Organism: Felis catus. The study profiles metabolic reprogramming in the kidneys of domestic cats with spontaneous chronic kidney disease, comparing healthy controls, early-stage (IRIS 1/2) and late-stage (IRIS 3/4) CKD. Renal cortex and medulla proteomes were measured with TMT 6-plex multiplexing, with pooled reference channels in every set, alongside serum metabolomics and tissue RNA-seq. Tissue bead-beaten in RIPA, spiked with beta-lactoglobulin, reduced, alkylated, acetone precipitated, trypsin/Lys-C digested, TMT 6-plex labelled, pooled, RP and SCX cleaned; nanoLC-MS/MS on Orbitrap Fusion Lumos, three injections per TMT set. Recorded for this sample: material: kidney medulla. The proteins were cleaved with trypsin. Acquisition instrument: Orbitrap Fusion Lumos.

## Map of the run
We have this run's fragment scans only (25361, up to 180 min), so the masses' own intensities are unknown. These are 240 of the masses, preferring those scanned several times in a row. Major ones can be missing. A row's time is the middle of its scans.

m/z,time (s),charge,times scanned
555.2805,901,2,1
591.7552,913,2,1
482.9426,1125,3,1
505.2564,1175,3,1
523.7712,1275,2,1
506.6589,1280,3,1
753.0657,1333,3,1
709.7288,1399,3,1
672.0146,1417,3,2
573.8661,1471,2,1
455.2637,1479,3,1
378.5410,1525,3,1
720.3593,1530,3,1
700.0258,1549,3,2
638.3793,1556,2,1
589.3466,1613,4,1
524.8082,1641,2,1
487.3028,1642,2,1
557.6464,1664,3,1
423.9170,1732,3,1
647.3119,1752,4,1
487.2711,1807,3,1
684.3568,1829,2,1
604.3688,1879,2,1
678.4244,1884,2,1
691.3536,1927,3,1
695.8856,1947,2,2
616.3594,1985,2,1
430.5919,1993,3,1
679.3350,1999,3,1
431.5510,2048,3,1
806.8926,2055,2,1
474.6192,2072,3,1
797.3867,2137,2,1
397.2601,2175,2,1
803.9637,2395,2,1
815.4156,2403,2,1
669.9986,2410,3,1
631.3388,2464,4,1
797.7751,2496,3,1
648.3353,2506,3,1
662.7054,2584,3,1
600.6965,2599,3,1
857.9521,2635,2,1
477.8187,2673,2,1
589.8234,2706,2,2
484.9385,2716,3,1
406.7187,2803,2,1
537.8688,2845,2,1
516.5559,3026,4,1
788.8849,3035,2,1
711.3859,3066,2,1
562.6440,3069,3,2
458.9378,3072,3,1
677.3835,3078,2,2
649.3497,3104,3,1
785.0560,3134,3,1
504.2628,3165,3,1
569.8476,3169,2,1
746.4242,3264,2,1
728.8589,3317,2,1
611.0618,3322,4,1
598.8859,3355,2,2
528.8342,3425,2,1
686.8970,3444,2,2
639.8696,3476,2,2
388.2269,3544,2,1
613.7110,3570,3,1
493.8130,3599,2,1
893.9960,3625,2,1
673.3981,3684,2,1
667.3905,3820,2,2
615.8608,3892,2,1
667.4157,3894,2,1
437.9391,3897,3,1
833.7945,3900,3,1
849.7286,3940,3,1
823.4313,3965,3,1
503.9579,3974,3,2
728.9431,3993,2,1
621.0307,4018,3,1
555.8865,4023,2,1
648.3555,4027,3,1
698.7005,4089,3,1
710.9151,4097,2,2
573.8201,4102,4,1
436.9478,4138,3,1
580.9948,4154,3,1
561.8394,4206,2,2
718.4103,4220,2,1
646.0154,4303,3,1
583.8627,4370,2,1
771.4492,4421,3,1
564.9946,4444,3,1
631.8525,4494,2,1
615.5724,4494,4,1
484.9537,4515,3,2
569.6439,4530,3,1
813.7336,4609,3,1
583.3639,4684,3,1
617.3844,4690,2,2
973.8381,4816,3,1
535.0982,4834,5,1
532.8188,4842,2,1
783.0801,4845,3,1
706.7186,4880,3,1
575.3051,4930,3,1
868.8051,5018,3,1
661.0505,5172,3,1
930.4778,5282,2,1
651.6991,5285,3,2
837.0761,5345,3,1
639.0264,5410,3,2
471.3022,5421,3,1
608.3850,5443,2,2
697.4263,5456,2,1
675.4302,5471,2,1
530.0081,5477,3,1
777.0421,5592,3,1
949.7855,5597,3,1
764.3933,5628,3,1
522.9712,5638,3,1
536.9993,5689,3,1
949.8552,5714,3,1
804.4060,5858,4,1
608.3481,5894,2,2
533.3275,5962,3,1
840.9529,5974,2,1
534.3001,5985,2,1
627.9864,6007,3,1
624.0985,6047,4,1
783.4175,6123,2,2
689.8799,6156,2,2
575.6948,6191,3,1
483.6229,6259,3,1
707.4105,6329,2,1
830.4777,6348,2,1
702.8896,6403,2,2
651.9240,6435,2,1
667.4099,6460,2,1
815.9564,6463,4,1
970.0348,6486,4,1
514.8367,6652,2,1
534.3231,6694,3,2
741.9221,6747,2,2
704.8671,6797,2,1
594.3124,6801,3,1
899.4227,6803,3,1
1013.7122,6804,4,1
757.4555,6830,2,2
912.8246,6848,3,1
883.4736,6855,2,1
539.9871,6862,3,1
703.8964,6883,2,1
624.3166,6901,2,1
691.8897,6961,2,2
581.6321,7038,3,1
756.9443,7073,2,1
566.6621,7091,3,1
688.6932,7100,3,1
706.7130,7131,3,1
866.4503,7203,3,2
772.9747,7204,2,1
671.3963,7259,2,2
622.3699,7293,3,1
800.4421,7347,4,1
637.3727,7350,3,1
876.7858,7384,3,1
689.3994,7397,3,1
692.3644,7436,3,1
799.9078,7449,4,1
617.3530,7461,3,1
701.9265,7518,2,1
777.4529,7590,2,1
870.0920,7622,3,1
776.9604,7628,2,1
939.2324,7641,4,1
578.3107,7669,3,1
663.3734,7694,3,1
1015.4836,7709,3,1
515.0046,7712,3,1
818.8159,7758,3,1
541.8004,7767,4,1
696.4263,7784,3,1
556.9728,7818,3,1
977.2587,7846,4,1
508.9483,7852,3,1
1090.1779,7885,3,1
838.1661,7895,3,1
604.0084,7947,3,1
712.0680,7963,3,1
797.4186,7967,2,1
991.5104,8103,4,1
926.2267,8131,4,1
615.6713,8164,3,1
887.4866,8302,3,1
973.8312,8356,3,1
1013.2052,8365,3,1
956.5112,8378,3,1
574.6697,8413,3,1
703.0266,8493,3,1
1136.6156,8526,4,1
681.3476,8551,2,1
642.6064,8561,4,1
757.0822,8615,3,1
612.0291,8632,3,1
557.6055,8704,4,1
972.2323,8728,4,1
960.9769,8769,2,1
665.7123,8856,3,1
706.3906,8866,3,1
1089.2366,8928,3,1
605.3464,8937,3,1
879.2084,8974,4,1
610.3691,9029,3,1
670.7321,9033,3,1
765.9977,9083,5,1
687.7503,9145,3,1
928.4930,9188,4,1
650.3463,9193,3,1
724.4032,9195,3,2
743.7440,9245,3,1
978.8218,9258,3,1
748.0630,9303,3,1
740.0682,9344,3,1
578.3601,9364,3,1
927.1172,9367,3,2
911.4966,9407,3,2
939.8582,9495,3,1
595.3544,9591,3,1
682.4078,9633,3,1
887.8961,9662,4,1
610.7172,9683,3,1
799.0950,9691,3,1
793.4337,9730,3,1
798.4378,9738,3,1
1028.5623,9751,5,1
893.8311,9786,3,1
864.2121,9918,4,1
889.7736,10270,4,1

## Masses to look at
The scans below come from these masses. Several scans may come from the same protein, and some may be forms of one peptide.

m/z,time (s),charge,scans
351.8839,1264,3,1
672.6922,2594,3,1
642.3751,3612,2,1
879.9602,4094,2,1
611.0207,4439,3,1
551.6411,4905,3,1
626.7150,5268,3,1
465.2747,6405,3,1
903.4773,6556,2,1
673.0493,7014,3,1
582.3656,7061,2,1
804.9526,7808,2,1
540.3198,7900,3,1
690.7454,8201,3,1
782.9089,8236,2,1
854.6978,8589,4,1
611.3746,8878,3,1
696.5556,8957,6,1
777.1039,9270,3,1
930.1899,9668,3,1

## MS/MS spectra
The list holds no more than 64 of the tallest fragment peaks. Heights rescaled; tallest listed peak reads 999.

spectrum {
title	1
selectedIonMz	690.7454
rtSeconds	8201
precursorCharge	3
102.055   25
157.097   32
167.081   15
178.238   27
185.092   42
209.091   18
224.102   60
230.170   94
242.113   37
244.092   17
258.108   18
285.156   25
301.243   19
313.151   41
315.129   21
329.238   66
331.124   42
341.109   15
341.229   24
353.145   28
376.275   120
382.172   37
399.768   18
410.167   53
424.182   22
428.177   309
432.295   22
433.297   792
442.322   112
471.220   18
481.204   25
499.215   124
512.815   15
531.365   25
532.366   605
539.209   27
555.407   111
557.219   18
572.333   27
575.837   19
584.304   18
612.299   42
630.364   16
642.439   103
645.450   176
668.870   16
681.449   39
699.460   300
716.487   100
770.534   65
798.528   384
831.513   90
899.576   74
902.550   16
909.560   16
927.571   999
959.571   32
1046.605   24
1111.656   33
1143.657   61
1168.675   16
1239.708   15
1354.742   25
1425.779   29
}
Proposed peptides:
#1 (+229.16)-VLLSGVEPSGADALVGK(+229.16): 99%
Fragment assignments: y1+ (376.275), y2+ (433.297), y3+ (532.366), y4+ (645.450), y5+ (716.487), y6+ (831.513), y7+ (902.550), y8+ (959.571), y9+ (1046.605), y10+ (1143.657), y10++ (572.333), b1+ (329.238), b2+ (442.322), b3+ (555.407), b4+ (642.439), b5+ (699.460), b6+ (798.528), b7+ (927.571), b9+ (1111.656), b10+ (1168.675), b11+ (1239.708), b12+ (1354.742), b13+ (1425.779), b5-H2O+ (681.449), b7-H2O+ (909.560), a1+ (301.243), a6+ (770.534), a7+ (899.576), int GV (157.097), int PS-H2O (167.081), int PS (185.092), int PSG-H2O (224.102), int PSG (242.113), int GAD (244.092), int ADA (258.108), int PSGA (313.151), int GADA (315.129), int SGAD (331.124), int PSGAD (428.177), int PSGADA (499.215), immonium E (102.055), cleaved tag (230.170)

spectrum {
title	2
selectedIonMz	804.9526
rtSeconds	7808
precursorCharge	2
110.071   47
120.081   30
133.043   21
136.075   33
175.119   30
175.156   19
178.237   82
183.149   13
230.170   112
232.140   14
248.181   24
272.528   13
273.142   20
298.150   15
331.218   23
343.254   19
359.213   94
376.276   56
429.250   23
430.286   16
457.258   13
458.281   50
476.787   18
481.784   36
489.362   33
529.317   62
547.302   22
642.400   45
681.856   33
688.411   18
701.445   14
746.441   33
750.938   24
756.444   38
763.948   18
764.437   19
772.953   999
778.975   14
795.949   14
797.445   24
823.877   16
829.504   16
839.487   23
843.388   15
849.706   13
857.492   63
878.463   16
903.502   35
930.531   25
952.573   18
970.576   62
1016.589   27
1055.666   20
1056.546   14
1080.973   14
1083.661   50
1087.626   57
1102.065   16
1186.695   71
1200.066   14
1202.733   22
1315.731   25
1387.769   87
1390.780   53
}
Proposed peptides:
#1 (+229.16)-EVALNTIIFM(+15.99)GR: 99%
Fragment assignments: y1+ (175.119), y2+ (232.140), b1+ (359.213), b2+ (458.281), b3+ (529.317), b4+ (642.400), b5+ (756.444), b6+ (857.492), b7+ (970.576), b8+ (1083.661), y6-CH4SO+ (688.411), y8-CH4SO+ (903.502), y9-CH4SO+ (1016.589), y10-CH4SO+ (1087.626), y11-CH4SO+ (1186.695), b6-H2O+ (839.487), b7-H2O+ (952.573), a1+ (331.218), a2+ (430.286), a8+ (1055.666), prec-CH4SO++ (772.953), prec-H2O++ (795.949), immonium F (120.081), cleaved tag (230.170)

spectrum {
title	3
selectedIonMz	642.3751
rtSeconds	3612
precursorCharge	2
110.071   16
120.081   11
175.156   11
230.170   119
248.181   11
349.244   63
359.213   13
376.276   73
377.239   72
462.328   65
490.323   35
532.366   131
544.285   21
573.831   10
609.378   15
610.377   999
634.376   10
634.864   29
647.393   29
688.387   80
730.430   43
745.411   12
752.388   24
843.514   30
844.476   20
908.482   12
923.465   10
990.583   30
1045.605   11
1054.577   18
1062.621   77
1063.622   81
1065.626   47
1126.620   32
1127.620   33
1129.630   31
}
Proposed peptides:
#1 (+229.16)-FIM(+15.99)DGVK(+229.16): 99%
Fragment assignments: y1+ (376.276), y3+ (532.366), y4+ (647.393), b1+ (377.239), b2+ (490.323), b4+ (752.388), b6+ (908.482), y5-CH4SO+ (730.430), y6-CH4SO+ (843.514), b4-CH4SO+ (688.387), b5-CH4SO+ (745.411), b6-CH4SO+ (844.476), a1+ (349.244), a2+ (462.328), prec-CH4SO++ (610.377), immonium F (120.081), cleaved tag (230.170)

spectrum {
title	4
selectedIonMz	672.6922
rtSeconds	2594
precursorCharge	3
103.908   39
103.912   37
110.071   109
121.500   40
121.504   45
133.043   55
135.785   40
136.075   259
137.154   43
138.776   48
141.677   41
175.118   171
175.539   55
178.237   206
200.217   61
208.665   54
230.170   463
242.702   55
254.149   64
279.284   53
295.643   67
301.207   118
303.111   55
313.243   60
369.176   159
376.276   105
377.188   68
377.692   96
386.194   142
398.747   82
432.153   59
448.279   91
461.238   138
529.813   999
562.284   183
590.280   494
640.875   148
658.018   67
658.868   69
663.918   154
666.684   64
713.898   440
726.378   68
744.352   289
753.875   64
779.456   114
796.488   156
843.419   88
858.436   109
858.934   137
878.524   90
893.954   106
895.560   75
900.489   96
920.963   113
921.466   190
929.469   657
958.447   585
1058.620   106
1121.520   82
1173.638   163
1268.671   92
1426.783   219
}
Proposed peptides:
#1 (+229.16)-AC(+57.02)EPGVDYVYK(+229.16)TR: 99%
Fragment assignments: y1+ (175.118), y4+ (796.488), y4++ (398.747), y5+ (895.560), y5++ (448.279), y6+ (1058.620), y6++ (529.813), y7+ (1173.638), y10+ (1426.783), y10++ (713.898), y12++ (858.436), b1+ (301.207), b2+ (461.238), b3+ (590.280), b5+ (744.352), b6+ (843.419), b7+ (958.447), b8+ (1121.520), b12++ (921.466), y4-NH3+ (779.456), y5-NH3+ (878.524), a3+ (562.284), prec-H2O+++ (666.684), int PGV (254.149), int PGVD (369.176), immonium C(cam) (133.043), immonium Y (136.075), cleaved tag (230.170), y12++ M+1 (858.934)

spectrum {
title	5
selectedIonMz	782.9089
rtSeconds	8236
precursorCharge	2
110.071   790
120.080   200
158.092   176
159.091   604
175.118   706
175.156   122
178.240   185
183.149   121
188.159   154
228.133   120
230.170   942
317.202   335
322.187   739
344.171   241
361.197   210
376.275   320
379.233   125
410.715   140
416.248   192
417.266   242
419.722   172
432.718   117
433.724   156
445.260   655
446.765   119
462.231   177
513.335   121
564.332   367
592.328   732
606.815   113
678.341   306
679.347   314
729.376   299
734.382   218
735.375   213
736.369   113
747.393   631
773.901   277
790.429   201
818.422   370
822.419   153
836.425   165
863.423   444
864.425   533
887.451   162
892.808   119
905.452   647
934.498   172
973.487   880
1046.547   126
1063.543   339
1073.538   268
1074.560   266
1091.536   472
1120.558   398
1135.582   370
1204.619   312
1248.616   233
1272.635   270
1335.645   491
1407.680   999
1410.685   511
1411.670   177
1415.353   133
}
Proposed peptides:
#1 (+229.16)-SQFPESWLWR: 99%
Fragment assignments: y1+ (175.118), y2+ (361.197), y5+ (747.393), y7+ (973.487), y8+ (1120.558), y9+ (1248.616), b1+ (317.202), b2+ (445.260), b3+ (592.328), b5+ (818.422), b6+ (905.452), b7+ (1091.536), b8+ (1204.619), y1-NH3+ (158.092), y2-NH3+ (344.171), y5-H2O+ (729.376), b6-H2O+ (887.451), a2+ (417.266), a3+ (564.332), a5+ (790.429), a7+ (1063.543), prec-H2O++ (773.901), immonium F (120.080), immonium W (159.091), cleaved tag (230.170)

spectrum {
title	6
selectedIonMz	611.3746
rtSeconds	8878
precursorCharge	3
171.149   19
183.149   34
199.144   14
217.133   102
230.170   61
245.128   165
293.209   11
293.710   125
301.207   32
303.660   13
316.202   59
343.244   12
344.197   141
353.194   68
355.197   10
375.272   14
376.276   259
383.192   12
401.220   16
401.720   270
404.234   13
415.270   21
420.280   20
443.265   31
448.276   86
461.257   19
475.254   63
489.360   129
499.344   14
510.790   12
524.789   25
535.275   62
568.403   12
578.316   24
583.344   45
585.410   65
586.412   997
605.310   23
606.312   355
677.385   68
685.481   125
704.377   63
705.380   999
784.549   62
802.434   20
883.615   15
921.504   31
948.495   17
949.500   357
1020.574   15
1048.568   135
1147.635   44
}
Proposed peptides:
#1 (+229.16)-SSMAVPFVVVPLK(+229.16): 99%
Fragment assignments: y1+ (376.276), y2+ (489.360), y3+ (586.412), y3++ (293.710), y4+ (685.481), y4++ (343.244), y5+ (784.549), y6+ (883.615), b2+ (404.234), b3+ (535.275), b4+ (606.312), b5+ (705.380), b6+ (802.434), b7+ (949.500), b8+ (1048.568), b9+ (1147.635), y3-H2O+ (568.403), a4+ (578.316), a5+ (677.385), a7+ (921.504), a8+ (1020.574), int VV-CO (171.149), int VV (199.144), int PF-CO (217.133), int PF (245.128), int VPF (344.197), int VPFV (443.265), cleaved tag (230.170)

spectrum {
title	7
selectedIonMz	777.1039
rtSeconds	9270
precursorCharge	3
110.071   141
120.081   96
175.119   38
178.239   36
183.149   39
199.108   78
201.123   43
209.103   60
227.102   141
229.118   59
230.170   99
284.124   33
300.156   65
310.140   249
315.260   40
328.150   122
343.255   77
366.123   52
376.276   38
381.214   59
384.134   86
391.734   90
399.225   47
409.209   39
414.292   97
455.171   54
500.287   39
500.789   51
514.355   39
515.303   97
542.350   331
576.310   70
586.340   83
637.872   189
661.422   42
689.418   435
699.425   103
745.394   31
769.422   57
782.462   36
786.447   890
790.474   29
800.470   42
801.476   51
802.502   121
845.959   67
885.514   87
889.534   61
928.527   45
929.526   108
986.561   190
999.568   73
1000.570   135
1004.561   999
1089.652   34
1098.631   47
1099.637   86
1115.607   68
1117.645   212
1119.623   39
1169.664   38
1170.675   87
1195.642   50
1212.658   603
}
Proposed peptides:
#1 (+229.16)-IAQFLSDIPETVPLSTVNR: 99%
Fragment assignments: y1+ (175.119), y5+ (576.310), y7+ (786.447), y8+ (885.514), y9+ (986.561), y10+ (1115.607), y11+ (1212.658), b1+ (343.255), b2+ (414.292), b3+ (542.350), b4+ (689.418), b5+ (802.502), b6+ (889.534), b7+ (1004.561), b8+ (1117.645), y7-NH3+ (769.422), y11-NH3+ (1195.642), b8-H2O+ (1099.637), a1+ (315.260), a3+ (514.355), a4+ (661.422), a8+ (1089.652), int PE-CO (199.108), int LS (201.123), int PE (227.102), int DI (229.118), int PET-H2O (310.140), int PET (328.150), int PLST (399.225), immonium F (120.081), cleaved tag (230.170)

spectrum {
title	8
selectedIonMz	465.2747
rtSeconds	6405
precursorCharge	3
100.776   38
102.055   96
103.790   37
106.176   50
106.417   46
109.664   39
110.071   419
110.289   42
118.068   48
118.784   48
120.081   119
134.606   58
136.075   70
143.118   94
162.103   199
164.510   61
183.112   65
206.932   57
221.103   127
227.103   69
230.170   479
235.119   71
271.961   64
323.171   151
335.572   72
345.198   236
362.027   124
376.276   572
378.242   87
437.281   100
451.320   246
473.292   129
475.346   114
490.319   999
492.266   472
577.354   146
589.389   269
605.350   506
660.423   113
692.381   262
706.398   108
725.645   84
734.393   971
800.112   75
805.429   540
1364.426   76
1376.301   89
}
Proposed peptides:
#1 (+229.16)-DFLEAVNK(+229.16): 99%
Fragment assignments: y1+ (376.276), y2+ (490.319), y3+ (589.389), y4+ (660.423), b1+ (345.198), b2+ (492.266), b3+ (605.350), b4+ (734.393), b5+ (805.429), y2-NH3+ (473.292), a3+ (577.354), a4+ (706.398), immonium E (102.055), immonium F (120.081), cleaved tag (230.170)

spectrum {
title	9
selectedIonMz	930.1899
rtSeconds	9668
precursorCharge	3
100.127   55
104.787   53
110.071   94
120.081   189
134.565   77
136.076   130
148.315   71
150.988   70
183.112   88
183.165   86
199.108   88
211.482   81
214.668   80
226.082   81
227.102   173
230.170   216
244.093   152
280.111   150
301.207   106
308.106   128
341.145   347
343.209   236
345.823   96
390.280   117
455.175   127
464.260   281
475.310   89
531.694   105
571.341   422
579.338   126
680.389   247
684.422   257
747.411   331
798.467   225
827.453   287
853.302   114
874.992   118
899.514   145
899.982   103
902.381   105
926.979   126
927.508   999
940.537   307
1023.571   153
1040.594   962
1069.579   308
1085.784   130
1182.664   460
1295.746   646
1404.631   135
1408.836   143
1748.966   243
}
Proposed peptides:
#1 (+229.16)-AVGNINELPENILLELFTHVPAR: 99%
Fragment assignments: y3+ (343.209), y5+ (579.338), y6+ (680.389), y7+ (827.453), y8+ (940.537), y9+ (1069.579), y10+ (1182.664), y11+ (1295.746), y12+ (1408.836), y15+ (1748.966), y15++ (874.992), b1+ (301.207), b4+ (571.341), b5+ (684.422), b6+ (798.467), b7+ (927.508), b8+ (1040.594), b8-NH3+ (1023.571), a7+ (899.514), int PE-CO (199.108), int NE-H2O (226.082), int PE (227.102), int NE (244.093), int PEN (341.145), immonium H (110.071), immonium F (120.081), cleaved tag (230.170)

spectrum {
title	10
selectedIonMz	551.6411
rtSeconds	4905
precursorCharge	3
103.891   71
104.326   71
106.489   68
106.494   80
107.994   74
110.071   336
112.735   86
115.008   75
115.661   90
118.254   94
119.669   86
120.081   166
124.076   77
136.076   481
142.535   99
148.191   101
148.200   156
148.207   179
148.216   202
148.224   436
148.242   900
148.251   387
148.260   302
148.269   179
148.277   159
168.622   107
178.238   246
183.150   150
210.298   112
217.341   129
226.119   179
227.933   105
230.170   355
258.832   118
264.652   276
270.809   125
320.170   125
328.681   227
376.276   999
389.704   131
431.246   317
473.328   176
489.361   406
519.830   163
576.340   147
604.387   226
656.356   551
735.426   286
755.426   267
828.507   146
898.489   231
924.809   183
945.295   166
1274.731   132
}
Proposed peptides:
#1 (+229.16)-SNPQVYMDIK(+229.16): 99%
Fragment assignments: y1+ (376.276), y2+ (489.361), y3+ (604.387), y4+ (735.426), y5+ (898.489), b2+ (431.246), b4+ (656.356), b5+ (755.426), immonium Y (136.076), cleaved tag (230.170)

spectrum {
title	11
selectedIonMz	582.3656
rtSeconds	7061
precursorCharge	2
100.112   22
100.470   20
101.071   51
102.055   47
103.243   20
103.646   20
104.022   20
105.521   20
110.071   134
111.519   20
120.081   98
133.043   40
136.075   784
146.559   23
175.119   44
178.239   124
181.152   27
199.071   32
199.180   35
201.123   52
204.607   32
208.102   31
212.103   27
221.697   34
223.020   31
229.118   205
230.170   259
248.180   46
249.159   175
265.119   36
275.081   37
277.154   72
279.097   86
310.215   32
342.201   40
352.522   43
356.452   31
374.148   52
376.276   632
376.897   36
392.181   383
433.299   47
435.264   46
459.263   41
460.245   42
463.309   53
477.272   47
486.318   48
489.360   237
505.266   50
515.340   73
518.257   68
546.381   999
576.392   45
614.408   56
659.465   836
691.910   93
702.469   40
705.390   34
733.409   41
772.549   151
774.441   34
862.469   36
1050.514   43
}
Proposed peptides:
#1 LDYILGLK(+229.16): 99%
Fragment assignments: y1+ (376.276), y2+ (489.360), y3+ (546.381), y4+ (659.465), y5+ (772.549), b2+ (229.118), b3+ (392.181), b4+ (505.266), a2+ (201.123), a4+ (477.272), int YI-CO (249.159), int YI (277.154), int DY (279.097), immonium Y (136.075), cleaved tag (230.170)

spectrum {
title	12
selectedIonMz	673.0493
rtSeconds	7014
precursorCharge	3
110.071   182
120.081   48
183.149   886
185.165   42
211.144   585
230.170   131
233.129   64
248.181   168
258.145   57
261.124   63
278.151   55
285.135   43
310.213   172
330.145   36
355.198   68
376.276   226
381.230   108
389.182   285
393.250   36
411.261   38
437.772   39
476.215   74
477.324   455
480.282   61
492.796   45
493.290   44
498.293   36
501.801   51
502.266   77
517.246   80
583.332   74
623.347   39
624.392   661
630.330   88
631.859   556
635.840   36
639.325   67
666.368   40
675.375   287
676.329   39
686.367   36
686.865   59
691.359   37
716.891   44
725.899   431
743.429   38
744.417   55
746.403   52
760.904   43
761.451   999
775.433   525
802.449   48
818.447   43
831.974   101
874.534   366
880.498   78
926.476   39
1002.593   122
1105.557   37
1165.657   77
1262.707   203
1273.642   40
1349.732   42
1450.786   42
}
Proposed peptides:
#1 SGIPIVTSPYQIHFTK(+229.16): 99%
Fragment assignments: y1+ (376.276), y2+ (477.324), y3+ (624.392), y4+ (761.451), y4++ (381.230), y5+ (874.534), y5++ (437.772), y6+ (1002.593), y6++ (501.801), y7+ (1165.657), y7++ (583.332), y8+ (1262.707), y8++ (631.859), y9+ (1349.732), y9++ (675.375), y10+ (1450.786), y10++ (725.899), y11++ (775.433), y12++ (831.974), y13++ (880.498), b3+ (258.145), b4+ (355.198), y4-NH3+ (744.417), y6-H2O++ (492.796), y6-NH3++ (493.290), y8-NH3++ (623.347), y9-H2O++ (666.368), y10-H2O++ (716.891), int IP-CO (183.149), int IP (211.144), int PY-CO (233.129), int PY (261.124), int HF (285.135), int PIV (310.213), int PYQ (389.182), int PIVT (411.261), int SPYQ (476.215), int PIVTS (498.293), int PYQI (502.266), int PYQIH (639.325), immonium H (110.071), immonium F (120.081), cleaved tag (230.170)

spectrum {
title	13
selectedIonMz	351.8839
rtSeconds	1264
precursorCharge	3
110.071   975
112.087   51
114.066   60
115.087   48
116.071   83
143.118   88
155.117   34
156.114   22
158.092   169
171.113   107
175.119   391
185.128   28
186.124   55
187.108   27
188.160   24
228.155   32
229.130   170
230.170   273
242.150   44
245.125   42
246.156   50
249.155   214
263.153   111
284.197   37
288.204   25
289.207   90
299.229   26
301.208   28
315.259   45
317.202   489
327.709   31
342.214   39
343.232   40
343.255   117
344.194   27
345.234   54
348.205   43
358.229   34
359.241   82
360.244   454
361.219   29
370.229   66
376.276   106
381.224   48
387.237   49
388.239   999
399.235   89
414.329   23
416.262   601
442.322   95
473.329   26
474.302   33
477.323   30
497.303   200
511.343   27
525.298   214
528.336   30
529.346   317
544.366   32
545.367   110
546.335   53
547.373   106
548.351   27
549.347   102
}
Proposed peptides:
#1 (+229.16)-SAHLGLAR: 99%
Fragment assignments: y1+ (175.119), y2+ (246.156), y3+ (359.241), y4+ (416.262), y5+ (529.346), b1+ (317.202), b2+ (388.239), b3+ (525.298), b3++ (263.153), b5++ (348.205), y1-NH3+ (158.092), y2-NH3+ (229.130), y3-NH3+ (342.214), y4-NH3+ (399.235), b2-H2O+ (370.229), a1+ (289.207), a2+ (360.244), a3+ (497.303), int LG-CO (143.118), int LG (171.113), int LA (185.128), int GLA (242.150), int LGL (284.197), immonium H (110.071), immonium R-NH3 (112.087), cleaved tag (230.170)

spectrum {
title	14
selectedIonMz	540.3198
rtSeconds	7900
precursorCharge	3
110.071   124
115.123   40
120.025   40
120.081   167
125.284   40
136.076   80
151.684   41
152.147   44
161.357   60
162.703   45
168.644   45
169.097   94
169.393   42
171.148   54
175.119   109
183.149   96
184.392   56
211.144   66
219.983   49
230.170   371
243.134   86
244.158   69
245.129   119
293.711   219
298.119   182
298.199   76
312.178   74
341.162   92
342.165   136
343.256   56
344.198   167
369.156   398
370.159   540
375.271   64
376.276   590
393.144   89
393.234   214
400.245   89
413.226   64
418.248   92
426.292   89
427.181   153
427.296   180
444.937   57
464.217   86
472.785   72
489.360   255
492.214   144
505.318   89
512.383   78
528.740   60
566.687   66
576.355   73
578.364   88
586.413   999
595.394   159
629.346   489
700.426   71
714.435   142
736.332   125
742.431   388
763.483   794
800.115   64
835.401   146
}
Compared with scan 6, this peptide measures about 213.16 Da lighter. Shared peaks include scan 6's y1+, y2+, y3+ and y3++. Shifted by that mass: scan 6's b4+ to 393.144, b5+ to 492.214, b7+ to 736.332, b8+ to 835.401.
Proposed peptides:
#1 SSM(+15.99)AVPFVVVPLK(+229.16): 99%
Fragment assignments: y1+ (376.276), y2+ (489.360), y3+ (586.413), y3++ (293.711), b4+ (393.144), b5+ (492.214), b7+ (736.332), b8+ (835.401), y11-NH3++ (714.435), a5+ (464.217), int VPF (344.198), immonium F (120.081), cleaved tag (230.170)

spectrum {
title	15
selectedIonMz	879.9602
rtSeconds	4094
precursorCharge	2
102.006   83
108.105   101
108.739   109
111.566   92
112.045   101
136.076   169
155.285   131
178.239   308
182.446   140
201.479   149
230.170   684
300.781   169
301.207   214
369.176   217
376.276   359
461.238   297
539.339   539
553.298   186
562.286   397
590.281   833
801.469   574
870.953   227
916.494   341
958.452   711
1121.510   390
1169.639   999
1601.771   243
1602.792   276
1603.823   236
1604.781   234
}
Against scan 4, this peptide measures about 257.15 Da lighter. The peaks in common include scan 4's b1+, b2+, b3+, b7+ and b8+. Shifted by that mass: that scan's y4+ to 539.339 (y2+ here), y6+ to 801.469 (y4+ here), y7+ to 916.494 (y5+ here), y10+ to 1169.639 (y8+ here).
Proposed peptides:
#1 (+229.16)-AC(+57.02)EPGVDYVYK(+229.16): 99%
Fragment assignments: y1+ (376.276), y2+ (539.339), y4+ (801.469), y5+ (916.494), y8+ (1169.639), b1+ (301.207), b2+ (461.238), b3+ (590.281), b7+ (958.452), b8+ (1121.510), a3+ (562.286), prec-H2O++ (870.953), int PGVD (369.176), immonium Y (136.076), cleaved tag (230.170)

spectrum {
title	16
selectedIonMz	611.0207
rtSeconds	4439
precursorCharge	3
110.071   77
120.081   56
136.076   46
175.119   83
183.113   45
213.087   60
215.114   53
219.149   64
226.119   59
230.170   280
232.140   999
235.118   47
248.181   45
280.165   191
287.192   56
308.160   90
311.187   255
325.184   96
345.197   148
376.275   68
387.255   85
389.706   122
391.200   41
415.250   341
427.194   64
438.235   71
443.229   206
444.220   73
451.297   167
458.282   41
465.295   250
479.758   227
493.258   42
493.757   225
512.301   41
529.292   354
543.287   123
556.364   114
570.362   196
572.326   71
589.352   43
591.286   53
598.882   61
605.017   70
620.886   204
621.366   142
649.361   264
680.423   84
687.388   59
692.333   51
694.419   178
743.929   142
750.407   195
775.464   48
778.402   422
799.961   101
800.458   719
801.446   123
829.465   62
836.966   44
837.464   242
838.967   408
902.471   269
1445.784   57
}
Proposed peptides:
#1 (+229.16)-NAK(+229.16)EEIDVLQGR with an M+1 precursor: 75%
#2 another sequence or form: 25%
Fragment assignments: y1+ (175.119), y2+ (232.140), y7+ (800.458), y11++ (743.929), b2+ (415.250), b10++ (799.961), y2-NH3+ (215.114), a2+ (387.255), prec-NH3+++ (605.017), int AK(+229.16)EE (687.388), cleaved tag (230.170)

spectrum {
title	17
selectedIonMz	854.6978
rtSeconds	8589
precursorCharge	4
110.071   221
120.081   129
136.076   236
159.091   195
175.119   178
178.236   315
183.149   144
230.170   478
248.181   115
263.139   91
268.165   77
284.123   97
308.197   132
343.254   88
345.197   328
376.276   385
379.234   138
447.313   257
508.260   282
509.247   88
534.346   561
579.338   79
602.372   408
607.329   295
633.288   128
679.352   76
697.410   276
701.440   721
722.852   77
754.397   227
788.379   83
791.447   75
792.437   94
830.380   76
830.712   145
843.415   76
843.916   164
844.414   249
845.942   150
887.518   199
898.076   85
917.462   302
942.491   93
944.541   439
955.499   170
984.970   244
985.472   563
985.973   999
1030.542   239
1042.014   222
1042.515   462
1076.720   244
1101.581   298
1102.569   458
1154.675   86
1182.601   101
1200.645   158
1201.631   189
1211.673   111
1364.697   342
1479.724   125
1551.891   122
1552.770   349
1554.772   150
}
Proposed peptides:
#1 (+229.16)-ITSAVWGPLGEC(+57.02)IIAGHEGGELNQYSAK(+229.16): 90%
Fragment assignments: y1+ (376.276), y2+ (447.313), y3+ (534.346), y4+ (697.410), b1+ (343.254), b4+ (602.372), b5+ (701.440), b6+ (887.518), b7+ (944.541), b9+ (1154.675), b21++ (1182.601), int GPL (268.165), immonium H (110.071), immonium Y (136.076), immonium W (159.091), cleaved tag (230.170)

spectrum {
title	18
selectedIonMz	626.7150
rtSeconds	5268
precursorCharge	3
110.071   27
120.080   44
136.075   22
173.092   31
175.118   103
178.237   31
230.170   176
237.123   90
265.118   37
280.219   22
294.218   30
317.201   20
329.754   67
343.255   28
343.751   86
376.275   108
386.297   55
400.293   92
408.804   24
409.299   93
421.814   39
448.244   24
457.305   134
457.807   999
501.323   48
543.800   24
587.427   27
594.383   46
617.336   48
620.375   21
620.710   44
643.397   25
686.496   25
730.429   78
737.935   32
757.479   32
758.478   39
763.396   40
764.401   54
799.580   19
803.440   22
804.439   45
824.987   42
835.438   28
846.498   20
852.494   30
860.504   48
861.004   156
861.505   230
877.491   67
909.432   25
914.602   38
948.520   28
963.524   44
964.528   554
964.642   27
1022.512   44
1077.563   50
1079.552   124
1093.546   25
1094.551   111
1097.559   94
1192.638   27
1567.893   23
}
Proposed peptides:
#1 (+229.16)-K(+229.16)VLDDLTMQK(+229.16): 90%
Fragment assignments: y1+ (376.275), y6+ (964.528), y7+ (1079.552), y8+ (1192.638), b1+ (587.427), b1++ (294.218), b2+ (686.496), b2++ (343.751), b3+ (799.580), b3++ (400.293), b4+ (914.602), b4++ (457.807), prec-H2O+++ (620.710), cleaved tag (230.170)

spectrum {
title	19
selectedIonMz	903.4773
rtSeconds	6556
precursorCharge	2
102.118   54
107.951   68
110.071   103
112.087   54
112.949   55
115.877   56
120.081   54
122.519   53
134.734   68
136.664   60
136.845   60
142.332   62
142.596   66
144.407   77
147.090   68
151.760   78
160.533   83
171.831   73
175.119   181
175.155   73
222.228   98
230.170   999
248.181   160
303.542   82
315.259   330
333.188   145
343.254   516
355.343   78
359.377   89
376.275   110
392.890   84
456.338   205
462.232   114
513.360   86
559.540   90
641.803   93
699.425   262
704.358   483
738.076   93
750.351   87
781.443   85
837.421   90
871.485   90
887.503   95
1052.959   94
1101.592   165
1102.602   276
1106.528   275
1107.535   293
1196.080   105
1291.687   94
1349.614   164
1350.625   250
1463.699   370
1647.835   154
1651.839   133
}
Proposed peptides: none found
A peptide near this m/z would explain some peaks: (+229.16)-ILGADTSVDLEETGR (2+, m/z 902.98): y1+ (175.119), y3+ (333.188), b2+ (456.338), y4+ (462.232), b3+ (513.360), b5+ (699.425), y6+ (704.358), b7+ (887.503), b9+ (1101.592), y10+ (1106.528), y13+ (1349.614)

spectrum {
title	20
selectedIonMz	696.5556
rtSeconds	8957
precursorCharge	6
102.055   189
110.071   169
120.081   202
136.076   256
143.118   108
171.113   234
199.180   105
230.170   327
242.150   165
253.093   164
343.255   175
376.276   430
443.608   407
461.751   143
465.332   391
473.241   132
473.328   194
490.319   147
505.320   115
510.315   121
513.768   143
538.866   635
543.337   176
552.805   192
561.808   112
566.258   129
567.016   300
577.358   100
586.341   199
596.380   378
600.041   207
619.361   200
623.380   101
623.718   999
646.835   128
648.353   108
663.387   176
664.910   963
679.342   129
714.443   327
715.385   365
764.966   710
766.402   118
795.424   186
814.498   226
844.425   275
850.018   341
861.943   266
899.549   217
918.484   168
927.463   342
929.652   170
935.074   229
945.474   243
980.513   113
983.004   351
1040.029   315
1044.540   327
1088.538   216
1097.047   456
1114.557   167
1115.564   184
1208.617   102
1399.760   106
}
Proposed peptides:
#1 (+229.16)-LENEETVLLEAHDLENNIAVAVTVHDFPVK(+229.16)K(+229.16): 99%
Fragment assignments: y1+ (376.276), y4+ (929.652), y4++ (465.332), y5++ (538.866), y6++ (596.380), y7++ (664.910), y7+++ (443.608), y8++ (714.443), y9++ (764.966), y9+++ (510.315), y10++ (814.498), y10+++ (543.337), y11++ (850.018), y11+++ (567.016), y12++ (899.549), y12+++ (600.041), y13++ (935.074), y13+++ (623.718), b1+ (343.255), b3+ (586.341), b4+ (715.385), b5+ (844.425), b6+ (945.474), b7+ (1044.540), b10+ (1399.760), b13++ (861.943), b14++ (918.484), b15++ (983.004), b16++ (1040.029), b17++ (1097.047), b6-H2O+ (927.463), b12-H2O++ (795.424), b17-NH3++ (1088.538), int AV-CO (143.118), int AV (171.113), int AVA (242.150), int HD (253.093), immonium E (102.055), immonium H (110.071), immonium F (120.081), cleaved tag (230.170)

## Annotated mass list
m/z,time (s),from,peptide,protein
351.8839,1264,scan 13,(+229.16)-SAHLGLAR,Complement C3 (A0ABI8ASN1)
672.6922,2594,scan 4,(+229.16)-AC(+57.02)EPGVDYVYK(+229.16)TR,Complement C3 (A0ABI8ASN1)
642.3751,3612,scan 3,(+229.16)-FIM(+15.99)DGVK(+229.16),Complement C3 (A0ABI8ASN1)
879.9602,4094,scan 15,(+229.16)-AC(+57.02)EPGVDYVYK(+229.16),Complement C3 (A0ABI8ASN1)
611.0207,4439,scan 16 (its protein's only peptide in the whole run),(+229.16)-NAK(+229.16)EEIDVLQGR with an M+1 precursor (uncertain),"FGL2, if the peptide is right (rests on one peptide)"
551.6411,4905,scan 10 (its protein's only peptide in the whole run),(+229.16)-SNPQVYMDIK(+229.16),PPIE (rests on one peptide)
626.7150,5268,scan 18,(+229.16)-K(+229.16)VLDDLTMQK(+229.16),a variant or close relative of KRT19
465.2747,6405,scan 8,(+229.16)-DFLEAVNK(+229.16),PSMC2
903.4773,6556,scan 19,unknown,-
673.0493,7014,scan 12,SGIPIVTSPYQIHFTK(+229.16),Complement C3 (A0ABI8ASN1)
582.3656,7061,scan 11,LDYILGLK(+229.16),RPS9
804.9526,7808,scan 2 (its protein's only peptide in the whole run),(+229.16)-EVALNTIIFM(+15.99)GR,"SERPINC1 of Bos taurus, a contaminant (rests on one peptide)"
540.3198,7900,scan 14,SSM(+15.99)AVPFVVVPLK(+229.16),Complement C3 (A0ABI8ASN1)
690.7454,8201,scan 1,(+229.16)-VLLSGVEPSGADALVGK(+229.16),Complement C3 (A0ABI8ASN1)
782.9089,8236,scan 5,(+229.16)-SQFPESWLWR,Complement C3 (A0ABI8ASN1)
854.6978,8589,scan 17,(+229.16)-ITSAVWGPLGEC(+57.02)IIAGHEGGELNQYSAK(+229.16),EIF3I
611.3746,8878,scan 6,(+229.16)-SSMAVPFVVVPLK(+229.16),Complement C3 (A0ABI8ASN1)
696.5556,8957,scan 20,(+229.16)-LENEETVLLEAHDLENNIAVAVTVHDFPVK(+229.16)K(+229.16),Complement C3 (A0ABI8ASN1)
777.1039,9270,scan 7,(+229.16)-IAQFLSDIPETVPLSTVNR,ACAA1
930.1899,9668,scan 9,(+229.16)-AVGNINELPENILLELFTHVPAR,a variant or close relative of FBXO6

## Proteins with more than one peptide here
- Scans 1, 3, 4, 5, 6, 12, 13, 14, 15 and 20: 9 peptides of Complement C3 (C3, A0ABI8ASN1). These scans cover residues 37-67, 306-322, 344-359, 742-749, 766-775, 893-905, 921-927 and 1614-1626 of its 1741 residues.